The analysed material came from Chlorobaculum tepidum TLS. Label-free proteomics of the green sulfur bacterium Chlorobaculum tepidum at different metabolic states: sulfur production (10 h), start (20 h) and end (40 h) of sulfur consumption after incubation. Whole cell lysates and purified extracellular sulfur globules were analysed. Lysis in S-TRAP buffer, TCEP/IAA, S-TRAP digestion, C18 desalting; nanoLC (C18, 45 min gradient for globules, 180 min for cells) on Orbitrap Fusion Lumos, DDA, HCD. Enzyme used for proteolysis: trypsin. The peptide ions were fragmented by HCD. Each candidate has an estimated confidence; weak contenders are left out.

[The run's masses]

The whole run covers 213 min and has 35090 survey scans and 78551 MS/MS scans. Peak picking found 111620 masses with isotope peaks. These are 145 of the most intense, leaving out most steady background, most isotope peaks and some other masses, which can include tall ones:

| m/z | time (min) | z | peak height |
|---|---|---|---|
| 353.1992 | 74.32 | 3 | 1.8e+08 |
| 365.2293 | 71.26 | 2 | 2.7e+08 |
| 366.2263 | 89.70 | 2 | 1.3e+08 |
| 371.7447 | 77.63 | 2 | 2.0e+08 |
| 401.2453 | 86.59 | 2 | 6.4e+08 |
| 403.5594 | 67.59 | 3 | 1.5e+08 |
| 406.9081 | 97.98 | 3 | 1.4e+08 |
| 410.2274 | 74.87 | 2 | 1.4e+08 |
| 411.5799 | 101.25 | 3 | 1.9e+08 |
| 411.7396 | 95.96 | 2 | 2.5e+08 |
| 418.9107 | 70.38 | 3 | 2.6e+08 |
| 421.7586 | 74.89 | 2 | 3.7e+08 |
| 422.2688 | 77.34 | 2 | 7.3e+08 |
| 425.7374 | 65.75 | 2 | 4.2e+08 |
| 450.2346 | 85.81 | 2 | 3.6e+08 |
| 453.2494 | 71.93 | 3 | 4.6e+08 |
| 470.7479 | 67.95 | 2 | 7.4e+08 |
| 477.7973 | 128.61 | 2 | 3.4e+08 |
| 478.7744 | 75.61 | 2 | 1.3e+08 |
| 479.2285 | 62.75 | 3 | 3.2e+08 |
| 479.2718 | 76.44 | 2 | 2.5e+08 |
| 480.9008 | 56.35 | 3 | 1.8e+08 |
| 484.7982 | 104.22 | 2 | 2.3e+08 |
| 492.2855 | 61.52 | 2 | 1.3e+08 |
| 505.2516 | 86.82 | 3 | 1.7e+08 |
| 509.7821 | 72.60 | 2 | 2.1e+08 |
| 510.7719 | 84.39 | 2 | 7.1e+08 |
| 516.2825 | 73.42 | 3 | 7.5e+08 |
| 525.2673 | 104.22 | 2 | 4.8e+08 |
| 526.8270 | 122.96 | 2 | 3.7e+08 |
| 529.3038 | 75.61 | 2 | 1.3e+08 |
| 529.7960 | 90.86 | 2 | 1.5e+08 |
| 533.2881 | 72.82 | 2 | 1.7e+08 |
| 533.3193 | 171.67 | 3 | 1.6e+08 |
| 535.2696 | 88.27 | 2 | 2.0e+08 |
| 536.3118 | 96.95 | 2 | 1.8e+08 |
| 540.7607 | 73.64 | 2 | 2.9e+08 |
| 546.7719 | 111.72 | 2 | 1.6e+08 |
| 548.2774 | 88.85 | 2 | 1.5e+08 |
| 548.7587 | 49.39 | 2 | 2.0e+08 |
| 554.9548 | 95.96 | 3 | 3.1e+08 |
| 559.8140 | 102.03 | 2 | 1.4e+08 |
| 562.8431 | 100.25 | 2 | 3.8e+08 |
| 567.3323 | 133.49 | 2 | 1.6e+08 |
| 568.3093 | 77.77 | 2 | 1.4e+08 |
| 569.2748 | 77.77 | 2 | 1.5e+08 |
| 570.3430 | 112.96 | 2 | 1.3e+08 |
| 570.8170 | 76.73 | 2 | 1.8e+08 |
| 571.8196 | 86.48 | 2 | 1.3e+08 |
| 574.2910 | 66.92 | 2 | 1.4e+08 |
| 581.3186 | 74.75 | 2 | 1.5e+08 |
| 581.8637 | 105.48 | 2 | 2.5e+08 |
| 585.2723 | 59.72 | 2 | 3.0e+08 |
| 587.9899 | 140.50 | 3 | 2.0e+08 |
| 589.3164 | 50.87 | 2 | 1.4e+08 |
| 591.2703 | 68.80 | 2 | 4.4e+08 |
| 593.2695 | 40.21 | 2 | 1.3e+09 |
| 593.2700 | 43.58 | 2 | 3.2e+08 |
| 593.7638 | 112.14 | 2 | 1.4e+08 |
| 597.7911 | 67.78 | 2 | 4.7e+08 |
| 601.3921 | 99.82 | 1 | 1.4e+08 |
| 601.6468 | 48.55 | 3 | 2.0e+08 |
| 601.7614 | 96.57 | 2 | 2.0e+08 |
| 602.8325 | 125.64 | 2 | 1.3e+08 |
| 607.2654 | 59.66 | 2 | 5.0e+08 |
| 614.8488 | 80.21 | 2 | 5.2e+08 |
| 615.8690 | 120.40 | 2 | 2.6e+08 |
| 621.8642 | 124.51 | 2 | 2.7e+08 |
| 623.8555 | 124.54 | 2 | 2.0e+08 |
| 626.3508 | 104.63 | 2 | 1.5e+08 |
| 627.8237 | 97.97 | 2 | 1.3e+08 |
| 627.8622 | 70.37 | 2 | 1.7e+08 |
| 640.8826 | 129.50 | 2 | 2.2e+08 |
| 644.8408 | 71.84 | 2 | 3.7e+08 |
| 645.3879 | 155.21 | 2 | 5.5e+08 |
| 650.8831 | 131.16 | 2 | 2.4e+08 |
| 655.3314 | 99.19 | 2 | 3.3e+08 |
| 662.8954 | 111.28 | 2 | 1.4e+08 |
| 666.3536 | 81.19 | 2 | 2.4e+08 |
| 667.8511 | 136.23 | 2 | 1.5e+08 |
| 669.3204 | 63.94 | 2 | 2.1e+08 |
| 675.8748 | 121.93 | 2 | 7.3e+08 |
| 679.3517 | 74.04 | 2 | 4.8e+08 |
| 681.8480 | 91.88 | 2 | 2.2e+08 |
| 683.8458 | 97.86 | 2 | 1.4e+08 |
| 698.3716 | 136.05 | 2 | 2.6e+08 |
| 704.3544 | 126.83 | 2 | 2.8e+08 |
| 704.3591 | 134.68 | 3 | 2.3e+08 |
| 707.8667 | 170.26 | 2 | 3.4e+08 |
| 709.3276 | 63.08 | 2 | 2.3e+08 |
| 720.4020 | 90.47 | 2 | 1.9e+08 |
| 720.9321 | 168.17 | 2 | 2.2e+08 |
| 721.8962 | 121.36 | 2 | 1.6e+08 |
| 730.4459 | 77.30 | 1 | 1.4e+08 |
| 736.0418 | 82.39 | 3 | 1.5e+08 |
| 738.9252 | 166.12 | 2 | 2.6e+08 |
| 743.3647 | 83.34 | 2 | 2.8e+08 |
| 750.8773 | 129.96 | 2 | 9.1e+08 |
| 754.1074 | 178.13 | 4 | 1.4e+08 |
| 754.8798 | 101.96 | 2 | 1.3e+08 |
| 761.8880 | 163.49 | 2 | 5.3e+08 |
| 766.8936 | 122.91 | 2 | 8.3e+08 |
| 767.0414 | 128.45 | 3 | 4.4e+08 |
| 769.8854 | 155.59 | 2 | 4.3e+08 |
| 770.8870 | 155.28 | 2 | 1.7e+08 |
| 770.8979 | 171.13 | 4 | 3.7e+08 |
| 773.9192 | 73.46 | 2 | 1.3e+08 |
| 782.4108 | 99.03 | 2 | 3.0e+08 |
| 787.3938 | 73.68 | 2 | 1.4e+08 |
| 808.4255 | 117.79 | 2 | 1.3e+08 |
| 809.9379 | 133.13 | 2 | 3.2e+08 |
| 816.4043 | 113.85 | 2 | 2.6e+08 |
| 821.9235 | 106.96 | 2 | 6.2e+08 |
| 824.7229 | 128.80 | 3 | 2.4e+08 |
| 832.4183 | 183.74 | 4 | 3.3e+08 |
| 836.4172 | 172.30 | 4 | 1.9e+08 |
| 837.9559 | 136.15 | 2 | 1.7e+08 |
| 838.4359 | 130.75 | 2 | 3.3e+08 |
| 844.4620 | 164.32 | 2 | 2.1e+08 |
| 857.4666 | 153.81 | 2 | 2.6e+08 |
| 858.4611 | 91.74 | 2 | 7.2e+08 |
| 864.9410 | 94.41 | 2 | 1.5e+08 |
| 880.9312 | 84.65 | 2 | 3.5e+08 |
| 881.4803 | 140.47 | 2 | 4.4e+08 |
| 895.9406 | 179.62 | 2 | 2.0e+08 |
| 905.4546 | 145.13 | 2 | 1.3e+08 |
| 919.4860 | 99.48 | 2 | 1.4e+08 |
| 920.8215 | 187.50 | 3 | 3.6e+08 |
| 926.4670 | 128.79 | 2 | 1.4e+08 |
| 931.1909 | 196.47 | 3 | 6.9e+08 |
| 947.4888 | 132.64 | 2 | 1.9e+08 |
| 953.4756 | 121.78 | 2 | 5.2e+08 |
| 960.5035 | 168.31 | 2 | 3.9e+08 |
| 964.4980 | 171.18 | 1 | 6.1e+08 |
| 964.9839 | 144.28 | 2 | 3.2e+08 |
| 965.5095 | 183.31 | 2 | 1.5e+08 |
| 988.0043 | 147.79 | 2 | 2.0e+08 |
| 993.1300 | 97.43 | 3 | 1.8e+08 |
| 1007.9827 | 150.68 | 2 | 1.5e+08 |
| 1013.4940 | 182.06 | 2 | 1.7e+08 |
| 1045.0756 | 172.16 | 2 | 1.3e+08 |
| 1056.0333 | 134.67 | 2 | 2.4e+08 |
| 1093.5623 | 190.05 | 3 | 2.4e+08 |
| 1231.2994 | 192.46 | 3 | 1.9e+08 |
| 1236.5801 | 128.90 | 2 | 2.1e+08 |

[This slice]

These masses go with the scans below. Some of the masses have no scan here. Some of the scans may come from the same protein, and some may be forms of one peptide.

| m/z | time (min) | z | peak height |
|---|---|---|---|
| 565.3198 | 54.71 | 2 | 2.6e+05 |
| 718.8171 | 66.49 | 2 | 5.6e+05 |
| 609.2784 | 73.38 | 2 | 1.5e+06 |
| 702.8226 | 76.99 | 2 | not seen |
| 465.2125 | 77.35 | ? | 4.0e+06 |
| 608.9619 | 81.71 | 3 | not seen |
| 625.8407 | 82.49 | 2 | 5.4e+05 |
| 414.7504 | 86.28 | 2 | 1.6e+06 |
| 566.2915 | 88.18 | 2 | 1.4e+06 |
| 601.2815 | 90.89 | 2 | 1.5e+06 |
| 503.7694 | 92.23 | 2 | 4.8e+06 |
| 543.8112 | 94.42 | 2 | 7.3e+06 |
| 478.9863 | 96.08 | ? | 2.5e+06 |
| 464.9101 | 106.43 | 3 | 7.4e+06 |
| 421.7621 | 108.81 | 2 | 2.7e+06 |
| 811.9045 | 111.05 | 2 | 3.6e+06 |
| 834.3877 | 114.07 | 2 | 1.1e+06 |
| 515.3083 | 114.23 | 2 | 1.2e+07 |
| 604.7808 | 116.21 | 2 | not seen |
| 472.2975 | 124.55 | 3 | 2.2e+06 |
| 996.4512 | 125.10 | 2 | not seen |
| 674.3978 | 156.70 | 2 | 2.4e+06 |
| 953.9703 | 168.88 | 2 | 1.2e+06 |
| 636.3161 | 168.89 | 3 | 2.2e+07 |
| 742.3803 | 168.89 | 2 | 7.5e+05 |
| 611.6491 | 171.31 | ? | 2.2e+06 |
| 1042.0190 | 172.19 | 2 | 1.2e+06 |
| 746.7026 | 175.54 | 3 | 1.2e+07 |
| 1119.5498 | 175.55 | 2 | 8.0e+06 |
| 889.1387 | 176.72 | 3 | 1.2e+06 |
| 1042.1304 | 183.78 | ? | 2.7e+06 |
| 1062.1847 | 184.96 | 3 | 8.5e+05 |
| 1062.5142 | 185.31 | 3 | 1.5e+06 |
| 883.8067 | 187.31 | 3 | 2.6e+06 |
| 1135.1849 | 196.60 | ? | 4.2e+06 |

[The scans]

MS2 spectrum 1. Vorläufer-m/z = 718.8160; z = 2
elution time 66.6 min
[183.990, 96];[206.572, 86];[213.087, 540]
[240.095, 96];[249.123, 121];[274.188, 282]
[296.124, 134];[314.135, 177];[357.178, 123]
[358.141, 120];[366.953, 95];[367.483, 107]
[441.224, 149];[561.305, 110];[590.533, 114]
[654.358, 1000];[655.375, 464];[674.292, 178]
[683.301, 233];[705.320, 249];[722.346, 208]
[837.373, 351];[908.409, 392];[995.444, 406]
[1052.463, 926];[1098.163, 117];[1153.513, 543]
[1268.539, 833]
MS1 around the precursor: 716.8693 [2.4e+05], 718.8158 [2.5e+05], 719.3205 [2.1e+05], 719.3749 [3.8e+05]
ID: APDTGSADW(+31.99)TEVR - 85%
Marked peaks: y9 at 1052.463, y11 at 1268.539, y10 at 1153.513, internal PD at 213.087, y8 at 995.444, y7 at 908.409, y6 at 837.373, y2 at 274.188, y5-NH3 at 705.320, y12^2 at 683.301, y5 at 722.346, y12-H2O^2 at 674.292, internal PDT at 314.135, internal PDT-H2O at 296.124

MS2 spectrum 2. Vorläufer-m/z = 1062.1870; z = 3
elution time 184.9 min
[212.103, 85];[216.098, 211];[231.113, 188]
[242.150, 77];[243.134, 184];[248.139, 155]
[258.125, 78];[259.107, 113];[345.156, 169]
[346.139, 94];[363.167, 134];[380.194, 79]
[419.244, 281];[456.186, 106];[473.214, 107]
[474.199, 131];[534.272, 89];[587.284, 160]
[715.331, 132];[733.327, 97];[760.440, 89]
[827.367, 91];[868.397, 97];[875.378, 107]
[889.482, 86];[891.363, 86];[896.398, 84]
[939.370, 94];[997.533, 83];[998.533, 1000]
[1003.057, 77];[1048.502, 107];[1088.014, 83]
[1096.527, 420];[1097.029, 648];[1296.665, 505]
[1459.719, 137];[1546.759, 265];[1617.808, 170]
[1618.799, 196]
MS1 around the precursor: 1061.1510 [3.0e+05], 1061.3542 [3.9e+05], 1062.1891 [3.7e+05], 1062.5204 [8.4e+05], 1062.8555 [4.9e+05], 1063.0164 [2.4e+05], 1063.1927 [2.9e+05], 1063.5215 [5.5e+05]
ID: QFSQLEIFPPENHASYPYFEILDIMR - 90%
Marked peaks: y18^2 M+1 at 1097.029, y10 at 1296.665, y18^2 at 1096.527, y3 at 419.244, y12 at 1546.759, internal SQ at 216.098, y13 M+1 at 1618.799, internal LE at 243.134, y13 at 1617.808, b3-H2O at 345.156, b5-NH3 at 587.284, a2 at 248.139, y11 at 1459.719, b3 at 363.167, b4-NH3 at 474.199, b2-NH3 at 259.107, b4-H2O at 473.214, b3-NH3 at 346.139, y4 at 534.272, y6 at 760.440, y7 at 889.482, y18-NH3^2 at 1088.014, b2-H2O at 258.125, internal QL at 242.150

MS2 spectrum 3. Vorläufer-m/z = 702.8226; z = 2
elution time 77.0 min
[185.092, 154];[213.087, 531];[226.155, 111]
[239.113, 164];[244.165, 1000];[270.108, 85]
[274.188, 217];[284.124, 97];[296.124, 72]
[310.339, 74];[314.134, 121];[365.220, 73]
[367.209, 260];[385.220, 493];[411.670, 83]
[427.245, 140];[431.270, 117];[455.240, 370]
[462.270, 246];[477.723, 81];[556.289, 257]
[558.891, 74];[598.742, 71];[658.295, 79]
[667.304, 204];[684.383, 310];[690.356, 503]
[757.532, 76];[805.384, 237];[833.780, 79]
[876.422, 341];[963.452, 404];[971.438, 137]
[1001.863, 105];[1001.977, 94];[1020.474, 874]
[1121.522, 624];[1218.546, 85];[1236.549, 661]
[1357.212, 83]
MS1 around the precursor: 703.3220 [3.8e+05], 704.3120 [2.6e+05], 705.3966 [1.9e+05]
Against scan 1, this peptide measures about 31.99 Da lighter. Recurring here: scan 1's y2. Shifted by that mass: that scan's y5 to 690.356, y6 to 805.384, y7 to 876.422, y8 to 963.452, y9 to 1020.474.
ID: APDTGSADWTEVR - 99%
Marked peaks: y9 at 1020.474, y11 at 1236.549, y10 at 1121.522, internal PD at 213.087, y5 at 690.356, y3-H2O at 385.220, y8 at 963.452, y7 at 876.422, y6 at 805.384, y2 at 274.188, y12^2 at 667.304, internal PD-CO at 185.092, internal PDT at 314.134, b3 at 284.124, y11-H2O at 1218.546, y12-H2O^2 at 658.295, internal PDT-H2O at 296.124

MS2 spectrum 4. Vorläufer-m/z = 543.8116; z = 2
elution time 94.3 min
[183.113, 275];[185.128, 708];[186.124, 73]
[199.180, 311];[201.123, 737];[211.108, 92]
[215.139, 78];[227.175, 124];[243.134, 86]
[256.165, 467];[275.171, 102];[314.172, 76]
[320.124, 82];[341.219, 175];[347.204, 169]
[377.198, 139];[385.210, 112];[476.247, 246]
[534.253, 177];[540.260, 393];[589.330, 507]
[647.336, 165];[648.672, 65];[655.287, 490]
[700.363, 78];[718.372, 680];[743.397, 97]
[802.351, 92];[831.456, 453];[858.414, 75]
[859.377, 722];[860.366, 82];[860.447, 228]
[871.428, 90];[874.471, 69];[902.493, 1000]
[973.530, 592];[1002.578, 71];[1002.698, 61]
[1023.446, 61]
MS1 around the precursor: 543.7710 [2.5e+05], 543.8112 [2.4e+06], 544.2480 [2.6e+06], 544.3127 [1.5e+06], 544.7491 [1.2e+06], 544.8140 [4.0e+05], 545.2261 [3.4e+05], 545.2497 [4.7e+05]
ID: IAALEIEATR - 99%
Marked peaks: y8 at 902.493, b2 at 185.128, y6 at 718.372, y9 at 973.530, y5 at 589.330, b3 at 256.165, y7 at 831.456, y4 at 476.247, y3 at 347.204, internal AALE at 385.210, internal LE at 243.134, y6-H2O at 700.363, internal LE-CO at 215.139, internal ALE at 314.172
Probably co-isolated: EVGFDYAMR (2+, m/z 544.25): y3 at 377.198, y4 at 540.260, y5 at 655.287, y6 at 802.351, y7 at 859.377

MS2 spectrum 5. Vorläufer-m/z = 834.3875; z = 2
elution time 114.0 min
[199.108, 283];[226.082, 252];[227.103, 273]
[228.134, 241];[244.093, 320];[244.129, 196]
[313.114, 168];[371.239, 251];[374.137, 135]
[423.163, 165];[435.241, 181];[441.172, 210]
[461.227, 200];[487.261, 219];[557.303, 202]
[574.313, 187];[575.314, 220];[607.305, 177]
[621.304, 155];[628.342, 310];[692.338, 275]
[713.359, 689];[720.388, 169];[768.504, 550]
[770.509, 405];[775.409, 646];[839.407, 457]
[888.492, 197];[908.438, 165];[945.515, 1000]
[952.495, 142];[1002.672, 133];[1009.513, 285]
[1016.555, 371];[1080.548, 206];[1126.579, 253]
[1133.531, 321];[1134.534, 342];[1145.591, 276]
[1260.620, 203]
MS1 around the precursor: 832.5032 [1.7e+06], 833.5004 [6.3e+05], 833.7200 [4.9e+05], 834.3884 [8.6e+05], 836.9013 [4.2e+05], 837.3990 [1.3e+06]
ID: AGTGGDEAGLFAADLM(+15.99)R - 90%
Marked peaks: y9-CH4SO at 945.515, y7-CH4SO at 775.409, y7 at 839.407, y10-CH4SO at 1016.555, y6-CH4SO at 628.342, y9 at 1009.513, y11-CH4SO at 1145.591, y6 at 692.338, y3-CH4SO at 371.239, b6-H2O at 441.172, y10 at 1080.548, y12-CH4SO at 1260.620, y5-CH4SO at 557.303, y8-CH4SO at 888.492, y3 at 435.241, y5 at 621.304, y8 at 952.495

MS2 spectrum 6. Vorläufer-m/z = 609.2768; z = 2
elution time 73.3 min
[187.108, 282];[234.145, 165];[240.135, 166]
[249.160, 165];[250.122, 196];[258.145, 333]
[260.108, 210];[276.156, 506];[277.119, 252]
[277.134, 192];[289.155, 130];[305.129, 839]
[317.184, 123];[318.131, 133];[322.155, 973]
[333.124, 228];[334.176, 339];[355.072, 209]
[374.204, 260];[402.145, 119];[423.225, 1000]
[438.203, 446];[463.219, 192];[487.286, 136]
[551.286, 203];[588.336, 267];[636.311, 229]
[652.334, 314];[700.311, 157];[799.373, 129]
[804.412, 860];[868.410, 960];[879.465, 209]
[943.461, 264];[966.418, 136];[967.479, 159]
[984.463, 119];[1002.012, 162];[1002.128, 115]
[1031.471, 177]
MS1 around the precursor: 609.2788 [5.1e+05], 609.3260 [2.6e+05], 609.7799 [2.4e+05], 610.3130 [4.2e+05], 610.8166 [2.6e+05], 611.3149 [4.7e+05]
ID: WYSETLGM(+15.99)SK - 99%
Marked peaks: a2 at 322.155, y8 at 868.410, y8-CH4SO at 804.412, y4 at 438.203, y6 at 652.334, y6-CH4SO at 588.336, y4-CH4SO at 374.204, y5 at 551.286, y9 at 1031.471, y2 at 234.145, y9-CH4SO at 967.479, y5-CH4SO at 487.286, internal SET at 318.131, y3-CH4SO at 317.184

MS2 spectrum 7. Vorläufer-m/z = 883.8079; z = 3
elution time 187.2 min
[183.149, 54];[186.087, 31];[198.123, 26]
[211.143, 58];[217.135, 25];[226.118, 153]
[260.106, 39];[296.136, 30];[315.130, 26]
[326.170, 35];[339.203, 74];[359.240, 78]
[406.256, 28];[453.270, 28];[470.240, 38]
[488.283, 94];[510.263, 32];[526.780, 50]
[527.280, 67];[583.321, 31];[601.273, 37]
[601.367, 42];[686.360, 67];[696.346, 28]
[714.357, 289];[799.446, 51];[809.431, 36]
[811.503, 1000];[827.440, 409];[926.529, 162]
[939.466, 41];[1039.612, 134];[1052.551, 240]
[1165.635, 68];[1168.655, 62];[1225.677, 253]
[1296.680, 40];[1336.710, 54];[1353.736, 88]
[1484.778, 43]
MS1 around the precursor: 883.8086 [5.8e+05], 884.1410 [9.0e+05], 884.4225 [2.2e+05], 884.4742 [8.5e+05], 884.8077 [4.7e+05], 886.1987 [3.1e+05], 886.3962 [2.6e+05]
ID: IGFTSHALPQIMQGELDPLIEALR - 99%
Marked peaks: y7 at 811.503, b8 at 827.440, b7 at 714.357, y11 at 1225.677, b10 at 1052.551, y8 at 926.529, internal PQ at 226.118, y9 at 1039.612, y4 at 488.283, y12 at 1353.736, y3 at 359.240, internal LPQ at 339.203, b11 at 1165.635, a7 at 686.360, y10 at 1168.655, internal LP at 211.143, y12-NH3 at 1336.710, internal LP-CO at 183.149, a8 at 799.446, b10^2 at 526.780, y13 at 1484.778, y5 at 601.367, b12 at 1296.680, internal MQ at 260.106, internal PQIM at 470.240, b8-H2O at 809.431, internal LDP at 326.170, b11^2 at 583.321, internal QG at 186.087, internal SHA at 296.136, internal PLIE at 453.270, b7-H2O at 696.346, y7^2 at 406.256, internal QGE at 315.130, internal PQ-CO at 198.123

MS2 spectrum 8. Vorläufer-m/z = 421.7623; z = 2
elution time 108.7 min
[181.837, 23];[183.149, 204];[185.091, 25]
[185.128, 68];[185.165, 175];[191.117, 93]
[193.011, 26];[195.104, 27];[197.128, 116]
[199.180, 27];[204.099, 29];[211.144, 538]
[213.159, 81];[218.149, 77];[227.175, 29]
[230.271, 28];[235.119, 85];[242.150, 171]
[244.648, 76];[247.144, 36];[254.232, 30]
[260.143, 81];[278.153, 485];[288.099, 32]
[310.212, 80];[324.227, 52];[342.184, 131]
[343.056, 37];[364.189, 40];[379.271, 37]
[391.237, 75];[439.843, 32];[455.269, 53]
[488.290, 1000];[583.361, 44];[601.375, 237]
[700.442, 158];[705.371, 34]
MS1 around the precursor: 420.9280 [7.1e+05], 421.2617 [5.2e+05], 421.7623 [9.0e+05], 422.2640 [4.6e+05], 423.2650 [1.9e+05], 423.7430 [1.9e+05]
ID: AAVLPLMK - 99%
Marked peaks: y4 at 488.290, internal LP at 211.144, y2 at 278.153, y5 at 601.375, internal LP-CO at 183.149, internal VL-CO at 185.165, b3 at 242.150, y6 at 700.442, internal PLM at 342.184, internal VL at 213.159, y2-H2O at 260.143, internal VLP at 310.212, y4^2 at 244.648, y3 at 391.237, internal LPLM at 455.269, internal LPL at 324.227

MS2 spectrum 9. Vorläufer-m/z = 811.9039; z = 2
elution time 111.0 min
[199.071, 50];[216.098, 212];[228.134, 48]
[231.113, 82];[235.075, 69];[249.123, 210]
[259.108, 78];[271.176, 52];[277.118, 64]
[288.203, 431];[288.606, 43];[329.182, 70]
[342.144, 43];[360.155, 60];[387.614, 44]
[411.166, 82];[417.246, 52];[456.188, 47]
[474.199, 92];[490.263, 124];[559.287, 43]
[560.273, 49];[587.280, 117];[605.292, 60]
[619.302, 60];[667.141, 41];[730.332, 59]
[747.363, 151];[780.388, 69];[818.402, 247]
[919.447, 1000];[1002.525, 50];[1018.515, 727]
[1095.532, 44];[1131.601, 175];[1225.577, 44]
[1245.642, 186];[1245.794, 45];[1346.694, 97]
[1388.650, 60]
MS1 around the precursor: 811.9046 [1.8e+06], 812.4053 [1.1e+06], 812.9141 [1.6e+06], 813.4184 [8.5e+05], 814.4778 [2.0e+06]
ID: EFTNLVTAQESDLR - 99%
Marked peaks: y8 at 919.447, y9 at 1018.515, y2 at 288.203, y7 at 818.402, internal TN at 216.098, a2 at 249.123, y11 at 1245.642, y10 at 1131.601, y6 at 747.363, y4 at 490.263, b5-H2O at 587.280, y12 at 1346.694, b4-H2O at 474.199, b2-H2O at 259.108, internal TNL at 329.182, b2 at 277.118, y5 at 619.302, b3-H2O at 360.155, b5 at 605.292, y6-NH3 at 730.332, y2-NH3 at 271.176, internal NL at 228.134

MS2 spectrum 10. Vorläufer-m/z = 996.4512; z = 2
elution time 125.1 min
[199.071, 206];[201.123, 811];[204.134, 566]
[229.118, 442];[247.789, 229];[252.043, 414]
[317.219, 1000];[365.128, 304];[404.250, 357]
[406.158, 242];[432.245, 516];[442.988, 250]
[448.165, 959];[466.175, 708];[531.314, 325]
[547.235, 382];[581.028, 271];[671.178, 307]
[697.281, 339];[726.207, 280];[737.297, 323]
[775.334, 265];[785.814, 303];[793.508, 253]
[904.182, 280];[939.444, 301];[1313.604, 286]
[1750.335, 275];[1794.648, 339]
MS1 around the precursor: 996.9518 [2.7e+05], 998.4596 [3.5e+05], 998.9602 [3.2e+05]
ID: DLSESFM(+15.99)VQYDDAASIGK - 90%
Marked peaks: y3 at 317.219, a2 at 201.123, y2 at 204.134, b2 at 229.118, y4 at 404.250, y9 at 939.444, y12 at 1313.604

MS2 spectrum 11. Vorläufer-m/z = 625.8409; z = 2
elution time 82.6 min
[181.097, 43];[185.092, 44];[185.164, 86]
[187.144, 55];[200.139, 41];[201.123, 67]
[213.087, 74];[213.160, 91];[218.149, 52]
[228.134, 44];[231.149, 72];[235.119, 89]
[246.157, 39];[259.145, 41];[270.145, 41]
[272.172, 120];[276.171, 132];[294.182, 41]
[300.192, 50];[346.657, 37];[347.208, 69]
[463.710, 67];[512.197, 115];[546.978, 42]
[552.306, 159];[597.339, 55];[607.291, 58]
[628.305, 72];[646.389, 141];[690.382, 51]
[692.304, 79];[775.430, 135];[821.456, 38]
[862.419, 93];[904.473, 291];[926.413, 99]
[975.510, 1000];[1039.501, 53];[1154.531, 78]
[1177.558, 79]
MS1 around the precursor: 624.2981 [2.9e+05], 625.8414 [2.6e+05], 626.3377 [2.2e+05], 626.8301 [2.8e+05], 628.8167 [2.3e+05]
ID: FKAEESALLSR - 99%
Marked peaks: y9 at 975.510, y8 at 904.473, y10^2 at 552.306, y6 at 646.389, y7 at 775.430, b2 at 276.171, b3 at 347.208, internal LS at 201.123, internal KA at 200.139, b2-NH3 at 259.145

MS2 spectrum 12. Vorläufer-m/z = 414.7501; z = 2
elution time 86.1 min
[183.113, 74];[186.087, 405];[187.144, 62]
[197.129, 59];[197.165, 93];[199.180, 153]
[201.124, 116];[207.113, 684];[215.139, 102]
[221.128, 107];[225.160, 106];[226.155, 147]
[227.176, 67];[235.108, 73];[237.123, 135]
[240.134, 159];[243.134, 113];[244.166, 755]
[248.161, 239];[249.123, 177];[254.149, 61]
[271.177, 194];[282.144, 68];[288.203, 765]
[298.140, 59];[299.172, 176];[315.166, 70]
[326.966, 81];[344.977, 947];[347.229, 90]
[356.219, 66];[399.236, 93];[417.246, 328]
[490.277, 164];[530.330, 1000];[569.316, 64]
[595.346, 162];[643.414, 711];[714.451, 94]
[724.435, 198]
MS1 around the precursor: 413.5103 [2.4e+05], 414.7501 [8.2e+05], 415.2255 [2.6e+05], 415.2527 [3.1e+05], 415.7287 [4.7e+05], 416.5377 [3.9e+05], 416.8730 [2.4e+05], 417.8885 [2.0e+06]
ID: NAIIEIR - 99%
Marked peaks: y4 at 530.330, y2 at 288.203, y5 at 643.414, b2 at 186.087, y3 at 417.246, a3 at 271.177, b3 at 299.172, internal II-CO at 199.180, internal IE at 243.134, internal IE-CO at 215.139, y6 at 714.451, y3-H2O at 399.236, b3-NH3 at 282.144, internal II at 227.176, internal IIE at 356.219

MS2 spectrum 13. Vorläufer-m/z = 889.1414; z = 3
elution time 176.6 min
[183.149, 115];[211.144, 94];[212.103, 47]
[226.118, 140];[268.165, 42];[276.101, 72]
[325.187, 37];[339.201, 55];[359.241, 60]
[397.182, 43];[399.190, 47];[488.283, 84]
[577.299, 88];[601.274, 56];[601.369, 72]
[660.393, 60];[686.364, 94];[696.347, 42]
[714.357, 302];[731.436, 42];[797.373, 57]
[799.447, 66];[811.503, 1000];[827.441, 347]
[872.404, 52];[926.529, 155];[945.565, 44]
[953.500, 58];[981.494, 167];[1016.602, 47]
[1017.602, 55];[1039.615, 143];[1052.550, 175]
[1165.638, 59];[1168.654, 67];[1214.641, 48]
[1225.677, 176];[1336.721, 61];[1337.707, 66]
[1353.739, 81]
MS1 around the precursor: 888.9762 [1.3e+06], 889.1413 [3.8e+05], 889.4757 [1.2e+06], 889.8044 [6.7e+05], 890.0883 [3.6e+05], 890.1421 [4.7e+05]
Relative to scan 7, the neutral mass is about 16.00 Da heavier. Recurring here: scan 7's y4, y5, y7, y8, y9, y10, y11 and y12.
ID: IGFTSHALPQIM(+15.99)QGELDPLIEALR - 99%
Marked peaks: y7 at 811.503, b8 at 827.441, b7 at 714.357, y11 at 1225.677, b10 at 1052.550, y8 at 926.529, y9 at 1039.615, internal PQ at 226.118, internal LP-CO at 183.149, a7 at 686.364, internal LP at 211.144, y4 at 488.283, y12 at 1353.739, internal M(+15.99)Q at 276.101, y5 at 601.369, y10 at 1168.654, a8 at 799.447, y12-NH3 at 1336.721, y3 at 359.241, b11 at 1165.638, internal LPQ at 339.201, internal TSHA at 397.182, b7-H2O at 696.347

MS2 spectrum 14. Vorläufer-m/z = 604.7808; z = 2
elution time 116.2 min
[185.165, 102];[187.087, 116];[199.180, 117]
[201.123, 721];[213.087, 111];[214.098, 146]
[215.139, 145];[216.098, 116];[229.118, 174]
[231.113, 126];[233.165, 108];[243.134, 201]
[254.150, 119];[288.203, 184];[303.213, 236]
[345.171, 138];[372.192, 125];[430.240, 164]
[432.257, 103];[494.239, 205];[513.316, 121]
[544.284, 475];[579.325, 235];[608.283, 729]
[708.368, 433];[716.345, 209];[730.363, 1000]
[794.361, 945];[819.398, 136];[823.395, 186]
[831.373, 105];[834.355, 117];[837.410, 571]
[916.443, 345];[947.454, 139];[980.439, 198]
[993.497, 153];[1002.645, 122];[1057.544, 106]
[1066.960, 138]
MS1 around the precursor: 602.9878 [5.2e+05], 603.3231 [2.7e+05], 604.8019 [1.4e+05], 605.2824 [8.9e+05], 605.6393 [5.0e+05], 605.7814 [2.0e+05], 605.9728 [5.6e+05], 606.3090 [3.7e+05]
ID: DLWWNAM(+15.99)TR - 99%
Marked peaks: y6-CH4SO at 730.363, y6 at 794.361, y5 at 608.283, a2 at 201.123, y5-CH4SO at 544.284, y7-CH4SO at 916.443, y4 at 494.239, y7 at 980.439, b2 at 229.118, y4-CH4SO at 430.240

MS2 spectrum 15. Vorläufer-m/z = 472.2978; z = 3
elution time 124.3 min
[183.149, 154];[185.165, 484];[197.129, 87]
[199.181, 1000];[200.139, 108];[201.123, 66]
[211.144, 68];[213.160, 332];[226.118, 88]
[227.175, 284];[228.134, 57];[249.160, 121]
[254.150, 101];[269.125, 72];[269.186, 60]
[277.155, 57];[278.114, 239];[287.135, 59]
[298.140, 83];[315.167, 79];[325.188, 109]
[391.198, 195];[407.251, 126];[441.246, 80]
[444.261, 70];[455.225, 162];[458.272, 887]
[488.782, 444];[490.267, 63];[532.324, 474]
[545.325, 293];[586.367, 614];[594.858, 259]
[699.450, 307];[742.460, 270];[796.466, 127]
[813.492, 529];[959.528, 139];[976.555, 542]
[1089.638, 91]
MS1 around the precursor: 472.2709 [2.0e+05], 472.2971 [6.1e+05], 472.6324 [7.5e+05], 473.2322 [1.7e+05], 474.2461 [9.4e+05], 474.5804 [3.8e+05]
ID: LIVLYNIKPSVR - 99%
Marked peaks: a2 at 199.181, y4 at 458.272, y5 at 586.367, y8 at 976.555, y7 at 813.492, internal IV-CO at 185.165, y8^2 at 488.782, internal IV at 213.160, y6 at 699.450, y9^2 at 545.325, b2 at 227.175, y10^2 at 594.858, internal YN at 278.114, internal LYN at 391.198, y8-NH3 at 959.528, y7-NH3 at 796.466, y7^2 at 407.251, internal LY-CO at 249.160, internal NI-CO at 200.139, y9 at 1089.638, y4-NH3 at 441.246, internal VLYN at 490.267, internal NI at 228.134, internal LY at 277.155

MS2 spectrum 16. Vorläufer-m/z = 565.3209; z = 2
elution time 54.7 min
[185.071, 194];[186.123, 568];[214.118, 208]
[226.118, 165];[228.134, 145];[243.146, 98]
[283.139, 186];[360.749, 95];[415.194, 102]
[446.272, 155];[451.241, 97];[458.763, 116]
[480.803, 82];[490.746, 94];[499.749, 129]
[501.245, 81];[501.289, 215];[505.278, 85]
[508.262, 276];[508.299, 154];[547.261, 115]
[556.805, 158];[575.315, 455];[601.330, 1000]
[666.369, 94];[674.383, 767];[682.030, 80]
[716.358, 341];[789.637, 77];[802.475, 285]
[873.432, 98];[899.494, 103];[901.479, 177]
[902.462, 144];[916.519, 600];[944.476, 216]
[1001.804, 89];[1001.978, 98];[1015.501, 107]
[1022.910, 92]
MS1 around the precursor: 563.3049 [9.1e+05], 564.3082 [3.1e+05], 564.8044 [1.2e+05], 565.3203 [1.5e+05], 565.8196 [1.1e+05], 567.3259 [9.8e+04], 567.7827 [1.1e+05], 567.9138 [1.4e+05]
ID: NVNKVETAVR - 99%
Marked peaks: y6 at 674.383, y8 at 916.519, a2 at 186.123, y5 at 575.315, y7 at 802.475, b2 at 214.118, prec-NH3^2 at 556.805, y4 at 446.272, y9^2 at 508.299, y8^2 at 458.763, y8-NH3 at 899.494, internal NK at 243.146

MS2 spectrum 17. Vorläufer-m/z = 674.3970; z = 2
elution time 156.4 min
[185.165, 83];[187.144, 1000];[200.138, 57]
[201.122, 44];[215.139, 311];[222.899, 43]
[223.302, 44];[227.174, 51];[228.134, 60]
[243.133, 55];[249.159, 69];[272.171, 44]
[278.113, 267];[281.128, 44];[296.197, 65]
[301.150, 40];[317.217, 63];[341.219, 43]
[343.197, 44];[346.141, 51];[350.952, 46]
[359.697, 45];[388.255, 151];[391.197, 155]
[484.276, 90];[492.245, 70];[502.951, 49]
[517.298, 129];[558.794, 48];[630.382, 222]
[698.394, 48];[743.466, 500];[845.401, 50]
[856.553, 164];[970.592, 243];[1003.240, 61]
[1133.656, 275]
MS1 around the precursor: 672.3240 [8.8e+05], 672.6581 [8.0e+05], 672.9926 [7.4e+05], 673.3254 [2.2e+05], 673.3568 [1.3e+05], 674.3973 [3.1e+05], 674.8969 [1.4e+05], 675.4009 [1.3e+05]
ID: TLYNIIIEAGIK - 99%
Marked peaks: a2 at 187.144, y7 at 743.466, b2 at 215.139, y10 at 1133.656, internal YN at 278.113, y9 at 970.592, y6 at 630.382, y8 at 856.553, internal LYN at 391.197, y4 at 388.255, y5 at 517.298, b4 at 492.245, y3 at 317.217, internal NI at 228.134, internal NI-CO at 200.138, internal IE at 243.133, internal II at 227.174, internal NII at 341.219

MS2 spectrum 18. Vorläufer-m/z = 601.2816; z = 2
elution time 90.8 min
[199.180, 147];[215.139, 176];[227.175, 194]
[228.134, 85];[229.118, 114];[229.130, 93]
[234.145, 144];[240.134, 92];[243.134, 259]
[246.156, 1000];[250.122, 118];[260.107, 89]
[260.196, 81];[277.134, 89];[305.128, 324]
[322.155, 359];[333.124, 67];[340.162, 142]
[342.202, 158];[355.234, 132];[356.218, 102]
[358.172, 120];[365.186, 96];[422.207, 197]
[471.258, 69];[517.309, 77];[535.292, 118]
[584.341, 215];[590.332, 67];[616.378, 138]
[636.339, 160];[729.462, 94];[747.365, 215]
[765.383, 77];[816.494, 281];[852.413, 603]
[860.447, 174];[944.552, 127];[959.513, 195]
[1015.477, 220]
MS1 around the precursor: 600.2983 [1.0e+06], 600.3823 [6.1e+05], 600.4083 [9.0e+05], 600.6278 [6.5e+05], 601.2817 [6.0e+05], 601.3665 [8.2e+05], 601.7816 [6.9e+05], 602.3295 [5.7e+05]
Relative to scan 6, this peptide measures about 15.99 Da lighter. Shared peaks include scan 6's y2. Moved by the same mass: scan 6's y4 to 422.207, y5 to 535.292, y6 to 636.339, y8 to 852.413, y9 to 1015.477.
ID: WYSETLGMSK - 99%
Marked peaks: y8 at 852.413, a2 at 322.155, y9 at 1015.477, y7-H2O at 747.365, y4 at 422.207, y6 at 636.339, y2 at 234.145, y5 at 535.292, y3 at 365.186, y7 at 765.383

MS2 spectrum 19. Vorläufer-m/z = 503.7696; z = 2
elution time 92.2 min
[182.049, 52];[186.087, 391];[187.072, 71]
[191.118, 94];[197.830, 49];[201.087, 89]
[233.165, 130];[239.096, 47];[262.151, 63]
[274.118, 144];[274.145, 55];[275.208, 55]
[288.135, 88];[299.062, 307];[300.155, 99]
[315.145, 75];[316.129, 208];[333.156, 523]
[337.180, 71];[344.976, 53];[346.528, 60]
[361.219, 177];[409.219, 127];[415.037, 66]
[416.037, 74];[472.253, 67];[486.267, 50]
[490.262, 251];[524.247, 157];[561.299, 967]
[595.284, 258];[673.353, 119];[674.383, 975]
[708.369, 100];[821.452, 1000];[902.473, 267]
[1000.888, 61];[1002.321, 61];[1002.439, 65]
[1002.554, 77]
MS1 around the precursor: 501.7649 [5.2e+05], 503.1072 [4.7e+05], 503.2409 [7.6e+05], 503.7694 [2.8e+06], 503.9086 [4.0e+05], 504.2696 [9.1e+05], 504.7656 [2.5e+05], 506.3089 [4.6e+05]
ID: NAFLAEVSR - 99%
Marked peaks: y7 at 821.452, y6 at 674.383, y5 at 561.299, b3 at 333.156, b2 at 186.087, y4 at 490.262, b3-NH3 at 316.129, y3 at 361.219, internal AE at 201.087, b3-H2O at 315.145, y4-H2O at 472.253, y2 at 262.151
Probably co-isolated: EGLLADYAR (2+, m/z 504.26): b2 at 187.072, b3 at 300.155, y3 at 409.219, y4 at 524.247, y5 at 595.284, y6 at 708.369

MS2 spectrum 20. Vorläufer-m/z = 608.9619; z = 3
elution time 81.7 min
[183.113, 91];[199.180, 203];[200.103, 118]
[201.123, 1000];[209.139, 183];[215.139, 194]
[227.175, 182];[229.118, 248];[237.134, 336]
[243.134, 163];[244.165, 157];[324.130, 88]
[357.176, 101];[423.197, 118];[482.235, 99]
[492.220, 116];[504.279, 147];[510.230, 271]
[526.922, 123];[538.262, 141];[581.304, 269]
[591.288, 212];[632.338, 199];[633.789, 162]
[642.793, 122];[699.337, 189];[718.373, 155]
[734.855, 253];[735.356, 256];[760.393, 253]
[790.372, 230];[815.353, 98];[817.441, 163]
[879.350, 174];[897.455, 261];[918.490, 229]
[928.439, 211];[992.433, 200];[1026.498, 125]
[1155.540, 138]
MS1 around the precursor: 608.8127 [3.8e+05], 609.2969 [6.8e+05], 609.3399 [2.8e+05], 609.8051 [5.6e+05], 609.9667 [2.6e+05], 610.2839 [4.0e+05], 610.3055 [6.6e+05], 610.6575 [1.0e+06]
ID: DLQALEEEHQQSIER - 99%
Marked peaks: a2 at 201.123, y7 at 897.455, y12^2 M+1 at 735.356, y6 at 760.393, y12^2 at 734.855, b2 at 229.118, y13-NH3^2 at 790.372, y5 at 632.338, internal LE-CO at 215.139, y11^2 at 699.337, internal LE at 243.134, y10-H2O^2 at 633.789, y4 at 504.279, y9 at 1155.540, y8 at 1026.498, y10^2 at 642.793, internal QA at 200.103, b3 at 357.176

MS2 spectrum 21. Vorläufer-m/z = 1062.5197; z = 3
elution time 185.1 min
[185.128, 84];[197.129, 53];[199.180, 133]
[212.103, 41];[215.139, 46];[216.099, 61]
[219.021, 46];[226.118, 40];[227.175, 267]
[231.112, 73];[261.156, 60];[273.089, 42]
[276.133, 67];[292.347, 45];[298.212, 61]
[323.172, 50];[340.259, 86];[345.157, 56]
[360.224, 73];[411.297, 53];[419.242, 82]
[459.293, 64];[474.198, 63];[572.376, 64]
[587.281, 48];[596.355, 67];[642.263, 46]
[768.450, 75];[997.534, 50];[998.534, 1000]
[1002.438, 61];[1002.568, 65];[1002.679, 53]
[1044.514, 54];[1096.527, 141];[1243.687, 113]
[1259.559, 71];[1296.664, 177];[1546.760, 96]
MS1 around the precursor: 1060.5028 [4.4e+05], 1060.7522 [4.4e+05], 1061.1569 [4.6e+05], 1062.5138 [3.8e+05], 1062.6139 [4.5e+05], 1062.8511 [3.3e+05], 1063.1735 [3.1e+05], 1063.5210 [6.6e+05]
ID: QFSQLEIFPPENHASYPYFEILDIMR selected as M+1 - 60%
Marked peaks: y10 at 1296.664, y18^2 at 1096.527, y12 at 1546.760, y3 at 419.242, b2 at 276.133, b4-NH3 at 474.198, b3-H2O at 345.157, b5-NH3 at 587.281

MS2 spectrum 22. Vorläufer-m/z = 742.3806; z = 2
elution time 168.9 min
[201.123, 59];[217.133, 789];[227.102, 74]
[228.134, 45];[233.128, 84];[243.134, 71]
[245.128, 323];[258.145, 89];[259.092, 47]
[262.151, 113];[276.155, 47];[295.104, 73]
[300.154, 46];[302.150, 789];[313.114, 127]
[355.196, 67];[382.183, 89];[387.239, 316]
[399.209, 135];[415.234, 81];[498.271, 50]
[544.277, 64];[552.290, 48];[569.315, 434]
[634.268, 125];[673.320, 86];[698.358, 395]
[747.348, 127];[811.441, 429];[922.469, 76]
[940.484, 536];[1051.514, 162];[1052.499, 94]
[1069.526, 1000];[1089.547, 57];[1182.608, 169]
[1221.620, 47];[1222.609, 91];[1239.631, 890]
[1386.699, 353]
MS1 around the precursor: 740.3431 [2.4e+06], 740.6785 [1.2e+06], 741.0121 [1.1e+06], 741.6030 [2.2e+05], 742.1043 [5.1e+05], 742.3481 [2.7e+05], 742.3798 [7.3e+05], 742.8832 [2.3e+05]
ID: PFGIEEIEGIHSR - 99%
Marked peaks: y9 at 1069.526, y11 at 1239.631, a2 at 217.133, b3 at 302.150, y8 at 940.484, y5 at 569.315, y7 at 811.441, y6 at 698.358, y12 at 1386.699, b2 at 245.128, a4 at 387.239, y10 at 1182.608, y9-H2O at 1051.514, y3 at 399.209, y2 at 262.151, y9-NH3 at 1052.499, b11 at 1222.609, y3-NH3 at 382.183, b6 at 673.320, b4 at 415.234, y8-H2O at 922.469, internal IE at 243.134, b5 at 544.277, y5-NH3 at 552.290, internal EE at 259.092, y11-H2O at 1221.620, internal GIE at 300.154

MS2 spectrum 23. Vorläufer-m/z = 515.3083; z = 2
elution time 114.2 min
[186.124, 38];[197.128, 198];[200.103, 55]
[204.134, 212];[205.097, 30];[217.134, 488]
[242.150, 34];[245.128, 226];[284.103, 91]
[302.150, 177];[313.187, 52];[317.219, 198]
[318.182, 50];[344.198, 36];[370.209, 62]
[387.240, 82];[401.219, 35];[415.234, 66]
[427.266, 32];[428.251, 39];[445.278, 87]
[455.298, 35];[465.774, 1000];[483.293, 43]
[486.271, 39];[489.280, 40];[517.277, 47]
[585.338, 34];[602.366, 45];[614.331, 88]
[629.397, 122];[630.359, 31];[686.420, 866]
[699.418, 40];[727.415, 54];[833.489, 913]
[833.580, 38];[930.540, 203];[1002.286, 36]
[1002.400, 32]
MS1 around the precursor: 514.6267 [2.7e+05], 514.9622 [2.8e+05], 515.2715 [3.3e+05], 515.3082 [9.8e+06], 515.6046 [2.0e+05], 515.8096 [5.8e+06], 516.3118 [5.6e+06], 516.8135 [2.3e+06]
ID: VPFGIAQIGK - 99%
Marked peaks: y9^2 at 465.774, y8 at 833.489, y7 at 686.420, internal PF-CO at 217.134, internal PF at 245.128, y2 at 204.134, y9 at 930.540, b2 at 197.128, y3 at 317.219, internal PFG at 302.150, y6 at 629.397, internal PFGIAQ at 614.331, y4 at 445.278, internal PFGI at 415.234, internal GIAQ at 370.209, internal AQ at 200.103, internal IAQ at 313.187, internal FGI at 318.182, y4-NH3 at 428.251, internal PFGIA at 486.271, y2-H2O at 186.124, b3 at 344.198, b4 at 401.219, internal QI at 242.150, b6 at 585.338, y4-H2O at 427.266, internal FG at 205.097

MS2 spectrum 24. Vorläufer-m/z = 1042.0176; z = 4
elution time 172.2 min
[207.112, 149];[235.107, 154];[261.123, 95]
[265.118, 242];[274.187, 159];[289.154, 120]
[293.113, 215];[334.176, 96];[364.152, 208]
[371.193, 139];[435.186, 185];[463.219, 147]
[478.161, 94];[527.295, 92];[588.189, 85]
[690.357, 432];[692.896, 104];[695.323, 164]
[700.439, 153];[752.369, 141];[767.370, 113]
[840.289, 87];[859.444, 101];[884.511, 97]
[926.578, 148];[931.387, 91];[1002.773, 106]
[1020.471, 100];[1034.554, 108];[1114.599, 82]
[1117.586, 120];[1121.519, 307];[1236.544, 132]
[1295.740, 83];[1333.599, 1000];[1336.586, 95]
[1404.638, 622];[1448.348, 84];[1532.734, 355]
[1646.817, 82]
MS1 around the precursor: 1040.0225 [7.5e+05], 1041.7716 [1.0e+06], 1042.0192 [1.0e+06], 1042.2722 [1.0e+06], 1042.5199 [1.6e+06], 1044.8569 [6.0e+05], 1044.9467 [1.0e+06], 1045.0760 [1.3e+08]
ID: VAYEAAGGTEDPNRTLYNIIIEAGIKAPDTGSADWTEVR selected as M+1 - 70% or VAYEAAGGTEDPNRTLYN(+0.98)IIIEAGIKAPDTGSADWTEVR - 10% or VAYEAAGGTEDPN(+0.98)RTLYNIIIEAGIKAPDTGSADWTEVR - 10%
Deamidation and a 13C precursor both add about 1 Da.
Marked peaks under the best match: y12 at 1333.599, y13 at 1404.638, y5 at 690.357, y14 at 1532.734, y10 at 1121.519, internal YE-CO at 265.118, internal YE at 293.113, internal AYE at 364.152, internal AYEA at 435.186, y2 at 274.187, internal AY at 235.107, internal AY-CO at 207.112, b4 at 463.219, internal IEAG at 371.193, y11 at 1236.544, y9 at 1020.471, b3 at 334.176

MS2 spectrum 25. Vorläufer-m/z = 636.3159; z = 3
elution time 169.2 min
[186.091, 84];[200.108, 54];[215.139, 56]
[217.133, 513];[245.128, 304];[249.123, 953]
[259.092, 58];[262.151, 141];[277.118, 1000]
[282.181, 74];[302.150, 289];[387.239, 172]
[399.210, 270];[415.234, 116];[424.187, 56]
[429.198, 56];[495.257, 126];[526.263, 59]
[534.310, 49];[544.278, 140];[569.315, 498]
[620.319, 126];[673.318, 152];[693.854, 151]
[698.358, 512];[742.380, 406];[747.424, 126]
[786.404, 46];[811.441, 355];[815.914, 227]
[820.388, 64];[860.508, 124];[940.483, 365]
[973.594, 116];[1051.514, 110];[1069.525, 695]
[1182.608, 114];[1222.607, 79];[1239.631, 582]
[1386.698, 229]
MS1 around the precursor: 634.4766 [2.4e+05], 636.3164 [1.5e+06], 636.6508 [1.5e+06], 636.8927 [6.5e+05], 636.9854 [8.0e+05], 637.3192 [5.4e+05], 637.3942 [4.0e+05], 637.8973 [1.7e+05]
Relative to scan 22, the neutral mass is about 423.18 Da heavier. The two peak together, so the shorter may have broken off the longer in the ion source. Shared peaks include that scan's y5, y6, y7, y8, y9, y10, y11 and y12.
ID: FEFPFGIEEIEGIHSR - 99%
Marked peaks: b2 at 277.118, a2 at 249.123, y9 at 1069.525, y11 at 1239.631, internal FP-CO at 217.133, y6 at 698.358, y5 at 569.315, y13^2 at 742.380, y8 at 940.483, y7 at 811.441, internal FP at 245.128, internal PFG at 302.150, y3 at 399.210, y12 at 1386.698, y14^2 at 815.914, internal PFGIEE at 673.318, y12^2 at 693.854, y2 at 262.151, y14^3 at 544.278, y13^3 at 495.257, y11^2 at 620.319, internal PFGI at 415.234, y10 at 1182.608, y9-H2O at 1051.514, y11-NH3 at 1222.607, y9-H2O^2 at 526.263, internal EE at 259.092, b3 at 424.187, internal GIEE at 429.198, y3^2 at 200.108

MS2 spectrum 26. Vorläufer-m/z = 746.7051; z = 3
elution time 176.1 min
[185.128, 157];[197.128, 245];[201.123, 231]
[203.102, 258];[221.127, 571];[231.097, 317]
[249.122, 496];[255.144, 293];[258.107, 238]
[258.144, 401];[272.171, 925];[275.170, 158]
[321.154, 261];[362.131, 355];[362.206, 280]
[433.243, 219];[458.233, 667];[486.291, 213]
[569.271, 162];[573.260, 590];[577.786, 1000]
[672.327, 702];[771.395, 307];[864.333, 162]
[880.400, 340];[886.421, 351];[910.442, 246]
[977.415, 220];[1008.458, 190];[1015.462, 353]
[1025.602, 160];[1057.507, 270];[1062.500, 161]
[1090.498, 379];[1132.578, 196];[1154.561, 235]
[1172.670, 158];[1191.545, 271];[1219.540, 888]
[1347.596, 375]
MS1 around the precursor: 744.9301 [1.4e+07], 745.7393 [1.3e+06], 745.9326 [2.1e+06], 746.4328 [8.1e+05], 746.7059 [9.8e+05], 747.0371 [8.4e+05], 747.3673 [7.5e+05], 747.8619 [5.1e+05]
ID: TFLALLSDAYQEDVVDGEPR - 99%
Marked peaks: y2 at 272.171, y6 at 672.327, y4 at 458.233, y5 at 573.260, a2 at 221.127, b2 at 249.122, y9 at 1015.462, y8 at 886.421, y7 at 771.395, y2-NH3 at 255.144, b3 at 362.206, internal QE at 258.107, internal LS at 201.123, b4 at 433.243, internal LA at 185.128

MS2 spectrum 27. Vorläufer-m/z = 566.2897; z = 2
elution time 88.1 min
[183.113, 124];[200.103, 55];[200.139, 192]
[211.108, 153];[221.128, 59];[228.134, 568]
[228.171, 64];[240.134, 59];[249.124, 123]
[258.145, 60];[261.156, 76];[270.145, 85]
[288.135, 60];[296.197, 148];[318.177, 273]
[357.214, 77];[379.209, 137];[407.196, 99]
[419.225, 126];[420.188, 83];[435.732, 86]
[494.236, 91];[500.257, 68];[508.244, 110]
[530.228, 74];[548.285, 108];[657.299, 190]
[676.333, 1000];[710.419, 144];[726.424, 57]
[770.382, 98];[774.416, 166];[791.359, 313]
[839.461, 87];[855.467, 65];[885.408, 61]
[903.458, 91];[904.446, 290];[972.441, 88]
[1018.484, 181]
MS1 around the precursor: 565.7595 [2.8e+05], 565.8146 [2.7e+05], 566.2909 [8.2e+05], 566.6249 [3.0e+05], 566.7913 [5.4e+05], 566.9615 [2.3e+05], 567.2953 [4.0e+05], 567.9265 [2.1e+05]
ID: INIDPATMEK - 99%
Marked peaks: y6 at 676.333, b2 at 228.134, y7 at 791.359, y8 at 904.446, a2 at 200.139, y9 at 1018.484, b2-NH3 at 211.108, y4 at 508.244, y3 at 407.196, internal PAT at 270.145, internal PATME at 530.228, y2-H2O at 258.145
Probably co-isolated: ASSDLYDFGR (2+, m/z 565.76): y3 at 379.209, y4 at 494.236, y5 at 657.299, y6 at 770.382, y7 at 885.408, y8 at 972.441

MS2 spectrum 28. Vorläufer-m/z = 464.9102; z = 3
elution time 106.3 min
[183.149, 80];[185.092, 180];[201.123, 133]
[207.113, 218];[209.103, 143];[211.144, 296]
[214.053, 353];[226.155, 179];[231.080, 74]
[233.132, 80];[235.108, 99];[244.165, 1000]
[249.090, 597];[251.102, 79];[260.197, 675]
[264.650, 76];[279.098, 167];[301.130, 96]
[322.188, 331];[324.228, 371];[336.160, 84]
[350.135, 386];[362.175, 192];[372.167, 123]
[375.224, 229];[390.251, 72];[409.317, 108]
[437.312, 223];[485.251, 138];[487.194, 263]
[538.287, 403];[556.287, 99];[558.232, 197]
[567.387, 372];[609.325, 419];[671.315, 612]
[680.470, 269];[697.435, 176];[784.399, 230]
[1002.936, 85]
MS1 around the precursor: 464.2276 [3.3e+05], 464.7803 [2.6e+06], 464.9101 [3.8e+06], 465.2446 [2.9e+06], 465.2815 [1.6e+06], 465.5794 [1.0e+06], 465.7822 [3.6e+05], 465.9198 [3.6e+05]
ID: LAHYADLAYDIK - 99%
Marked peaks: y2 at 260.197, b6 at 671.315, y5 at 609.325, y4 at 538.287, internal YAD at 350.135, b3 at 322.188, internal HYAD at 487.194, b7 at 784.399, y3 at 375.224, b4 at 485.251, internal AHY at 372.167, b5 at 556.287, b6^2 at 336.160

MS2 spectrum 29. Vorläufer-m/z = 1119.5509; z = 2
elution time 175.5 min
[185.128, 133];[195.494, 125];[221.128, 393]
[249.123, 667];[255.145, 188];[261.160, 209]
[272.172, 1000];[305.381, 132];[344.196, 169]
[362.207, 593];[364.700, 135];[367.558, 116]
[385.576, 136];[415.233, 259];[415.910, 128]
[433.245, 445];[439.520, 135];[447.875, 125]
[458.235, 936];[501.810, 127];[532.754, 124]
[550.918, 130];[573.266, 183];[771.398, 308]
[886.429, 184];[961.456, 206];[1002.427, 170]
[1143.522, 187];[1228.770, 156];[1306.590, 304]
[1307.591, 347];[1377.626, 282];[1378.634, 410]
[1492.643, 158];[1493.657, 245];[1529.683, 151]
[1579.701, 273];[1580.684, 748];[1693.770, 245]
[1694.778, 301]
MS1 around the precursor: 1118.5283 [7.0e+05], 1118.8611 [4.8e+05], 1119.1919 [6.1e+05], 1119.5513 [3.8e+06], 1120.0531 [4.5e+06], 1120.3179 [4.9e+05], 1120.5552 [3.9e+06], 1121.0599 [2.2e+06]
Same neutral mass as scan 26, in a different charge state. Shared peaks include scan 26's b2, b3, b4, y2, y4, y5, y7 and y8.
ID: TFLALLSDAYQEDVVDGEPR - 99%
Marked peaks: y2 at 272.172, y4 at 458.235, b2 at 249.123, b3 at 362.207, b4 at 433.245, y12 M+1 at 1378.634, a2 at 221.128, y11 M+1 at 1307.591, y7 at 771.398, y11 at 1306.590, y12 at 1377.626, b4-H2O at 415.233, y13 M+1 at 1493.657, internal FL at 261.160, y2-NH3 at 255.145, y10 at 1143.522, y8 at 886.429, y5 at 573.266, b3-H2O at 344.196, y13 at 1492.643, internal LA at 185.128

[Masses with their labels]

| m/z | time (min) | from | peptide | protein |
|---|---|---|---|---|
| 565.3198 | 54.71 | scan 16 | NVNKVETAVR | prfA |
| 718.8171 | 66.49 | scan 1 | APDTGSADW(+31.99)TEVR | glyQS |
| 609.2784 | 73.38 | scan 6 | WYSETLGM(+15.99)SK | glyQS |
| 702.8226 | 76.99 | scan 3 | APDTGSADWTEVR | glyQS |
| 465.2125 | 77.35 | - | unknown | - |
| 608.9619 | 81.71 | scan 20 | DLQALEEEHQQSIER | Transcriptional regulator (Q8KC57) |
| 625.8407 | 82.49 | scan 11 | FKAEESALLSR | Transcriptional regulator (Q8KC57) |
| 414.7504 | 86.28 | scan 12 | NAIIEIR | prfA |
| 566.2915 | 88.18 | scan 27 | INIDPATMEK | Transcriptional regulator (Q8KC57) |
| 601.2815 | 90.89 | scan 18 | WYSETLGMSK | glyQS |
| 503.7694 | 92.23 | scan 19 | NAFLAEVSR | Transcriptional regulator (Q8KC57) |
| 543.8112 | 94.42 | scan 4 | IAALEIEATR | Transcriptional regulator (Q8KC57) |
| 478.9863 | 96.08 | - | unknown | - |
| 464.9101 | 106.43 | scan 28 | LAHYADLAYDIK | glyQS |
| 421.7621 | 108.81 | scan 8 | AAVLPLMK | glyQS |
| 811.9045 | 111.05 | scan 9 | EFTNLVTAQESDLR | Transcriptional regulator (Q8KC57) |
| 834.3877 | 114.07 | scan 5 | AGTGGDEAGLFAADLM(+15.99)R | prfA |
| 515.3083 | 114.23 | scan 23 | VPFGIAQIGK | glyQS |
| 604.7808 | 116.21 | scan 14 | DLWWNAM(+15.99)TR | glyQS |
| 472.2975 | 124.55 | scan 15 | LIVLYNIKPSVR | Transcriptional regulator (Q8KC57) |
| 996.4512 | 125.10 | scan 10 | DLSESFM(+15.99)VQYDDAASIGK | glyQS |
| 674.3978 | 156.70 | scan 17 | TLYNIIIEAGIK | glyQS |
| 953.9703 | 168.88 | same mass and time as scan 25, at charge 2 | FEFPFGIEEIEGIHSR | glyQS |
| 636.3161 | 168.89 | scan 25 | FEFPFGIEEIEGIHSR | glyQS |
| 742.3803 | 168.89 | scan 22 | PFGIEEIEGIHSR | glyQS |
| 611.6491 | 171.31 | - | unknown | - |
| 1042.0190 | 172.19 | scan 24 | VAYEAAGGTEDPNRTLYNIIIEAGIKAPDTGSADWTEVR selected as M+1 (uncertain) | glyQS |
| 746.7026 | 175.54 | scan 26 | TFLALLSDAYQEDVVDGEPR | glyQS |
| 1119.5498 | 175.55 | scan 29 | TFLALLSDAYQEDVVDGEPR | glyQS |
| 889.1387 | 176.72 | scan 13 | IGFTSHALPQIM(+15.99)QGELDPLIEALR | prfA |
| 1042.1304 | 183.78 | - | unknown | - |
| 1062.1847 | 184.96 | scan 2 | QFSQLEIFPPENHASYPYFEILDIMR | Transcriptional regulator (Q8KC57) |
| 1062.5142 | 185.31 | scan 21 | QFSQLEIFPPENHASYPYFEILDIMR selected as M+1 (uncertain) | Transcriptional regulator (Q8KC57), if the peptide is right |
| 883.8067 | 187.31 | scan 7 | IGFTSHALPQIMQGELDPLIEALR | prfA |
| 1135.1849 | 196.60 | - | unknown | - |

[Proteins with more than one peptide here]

- Scans 1, 3, 6, 8, 10, 14, 17, 18, 22, 23, 24, 25, 26, 28 and 29: 12 peptides of Glycine--tRNA ligase (glyQS, Q8KAB1). These scans cover residues 43-51, 120-158, 203-212, 258-267, 278-305, 346-365, 379-386 and 400-417 of its 470 residues.
- Scans 2, 4, 9, 11, 15, 19, 20 and 27: 8 peptides of Transcriptional regulator (CT1569, Q8KC57). These scans cover residues 91-116, 168-176, 182-207, 209-223, 253-273 and 295-304 of its 406 residues. Scan 21 may belong here too.
- Scans 5, 7, 12, 13 and 16: 4 peptides of Peptide chain release factor 1 (prfA, Q8KG45). These scans cover residues 109-132, 235-244 and 321-344 of its 357 residues.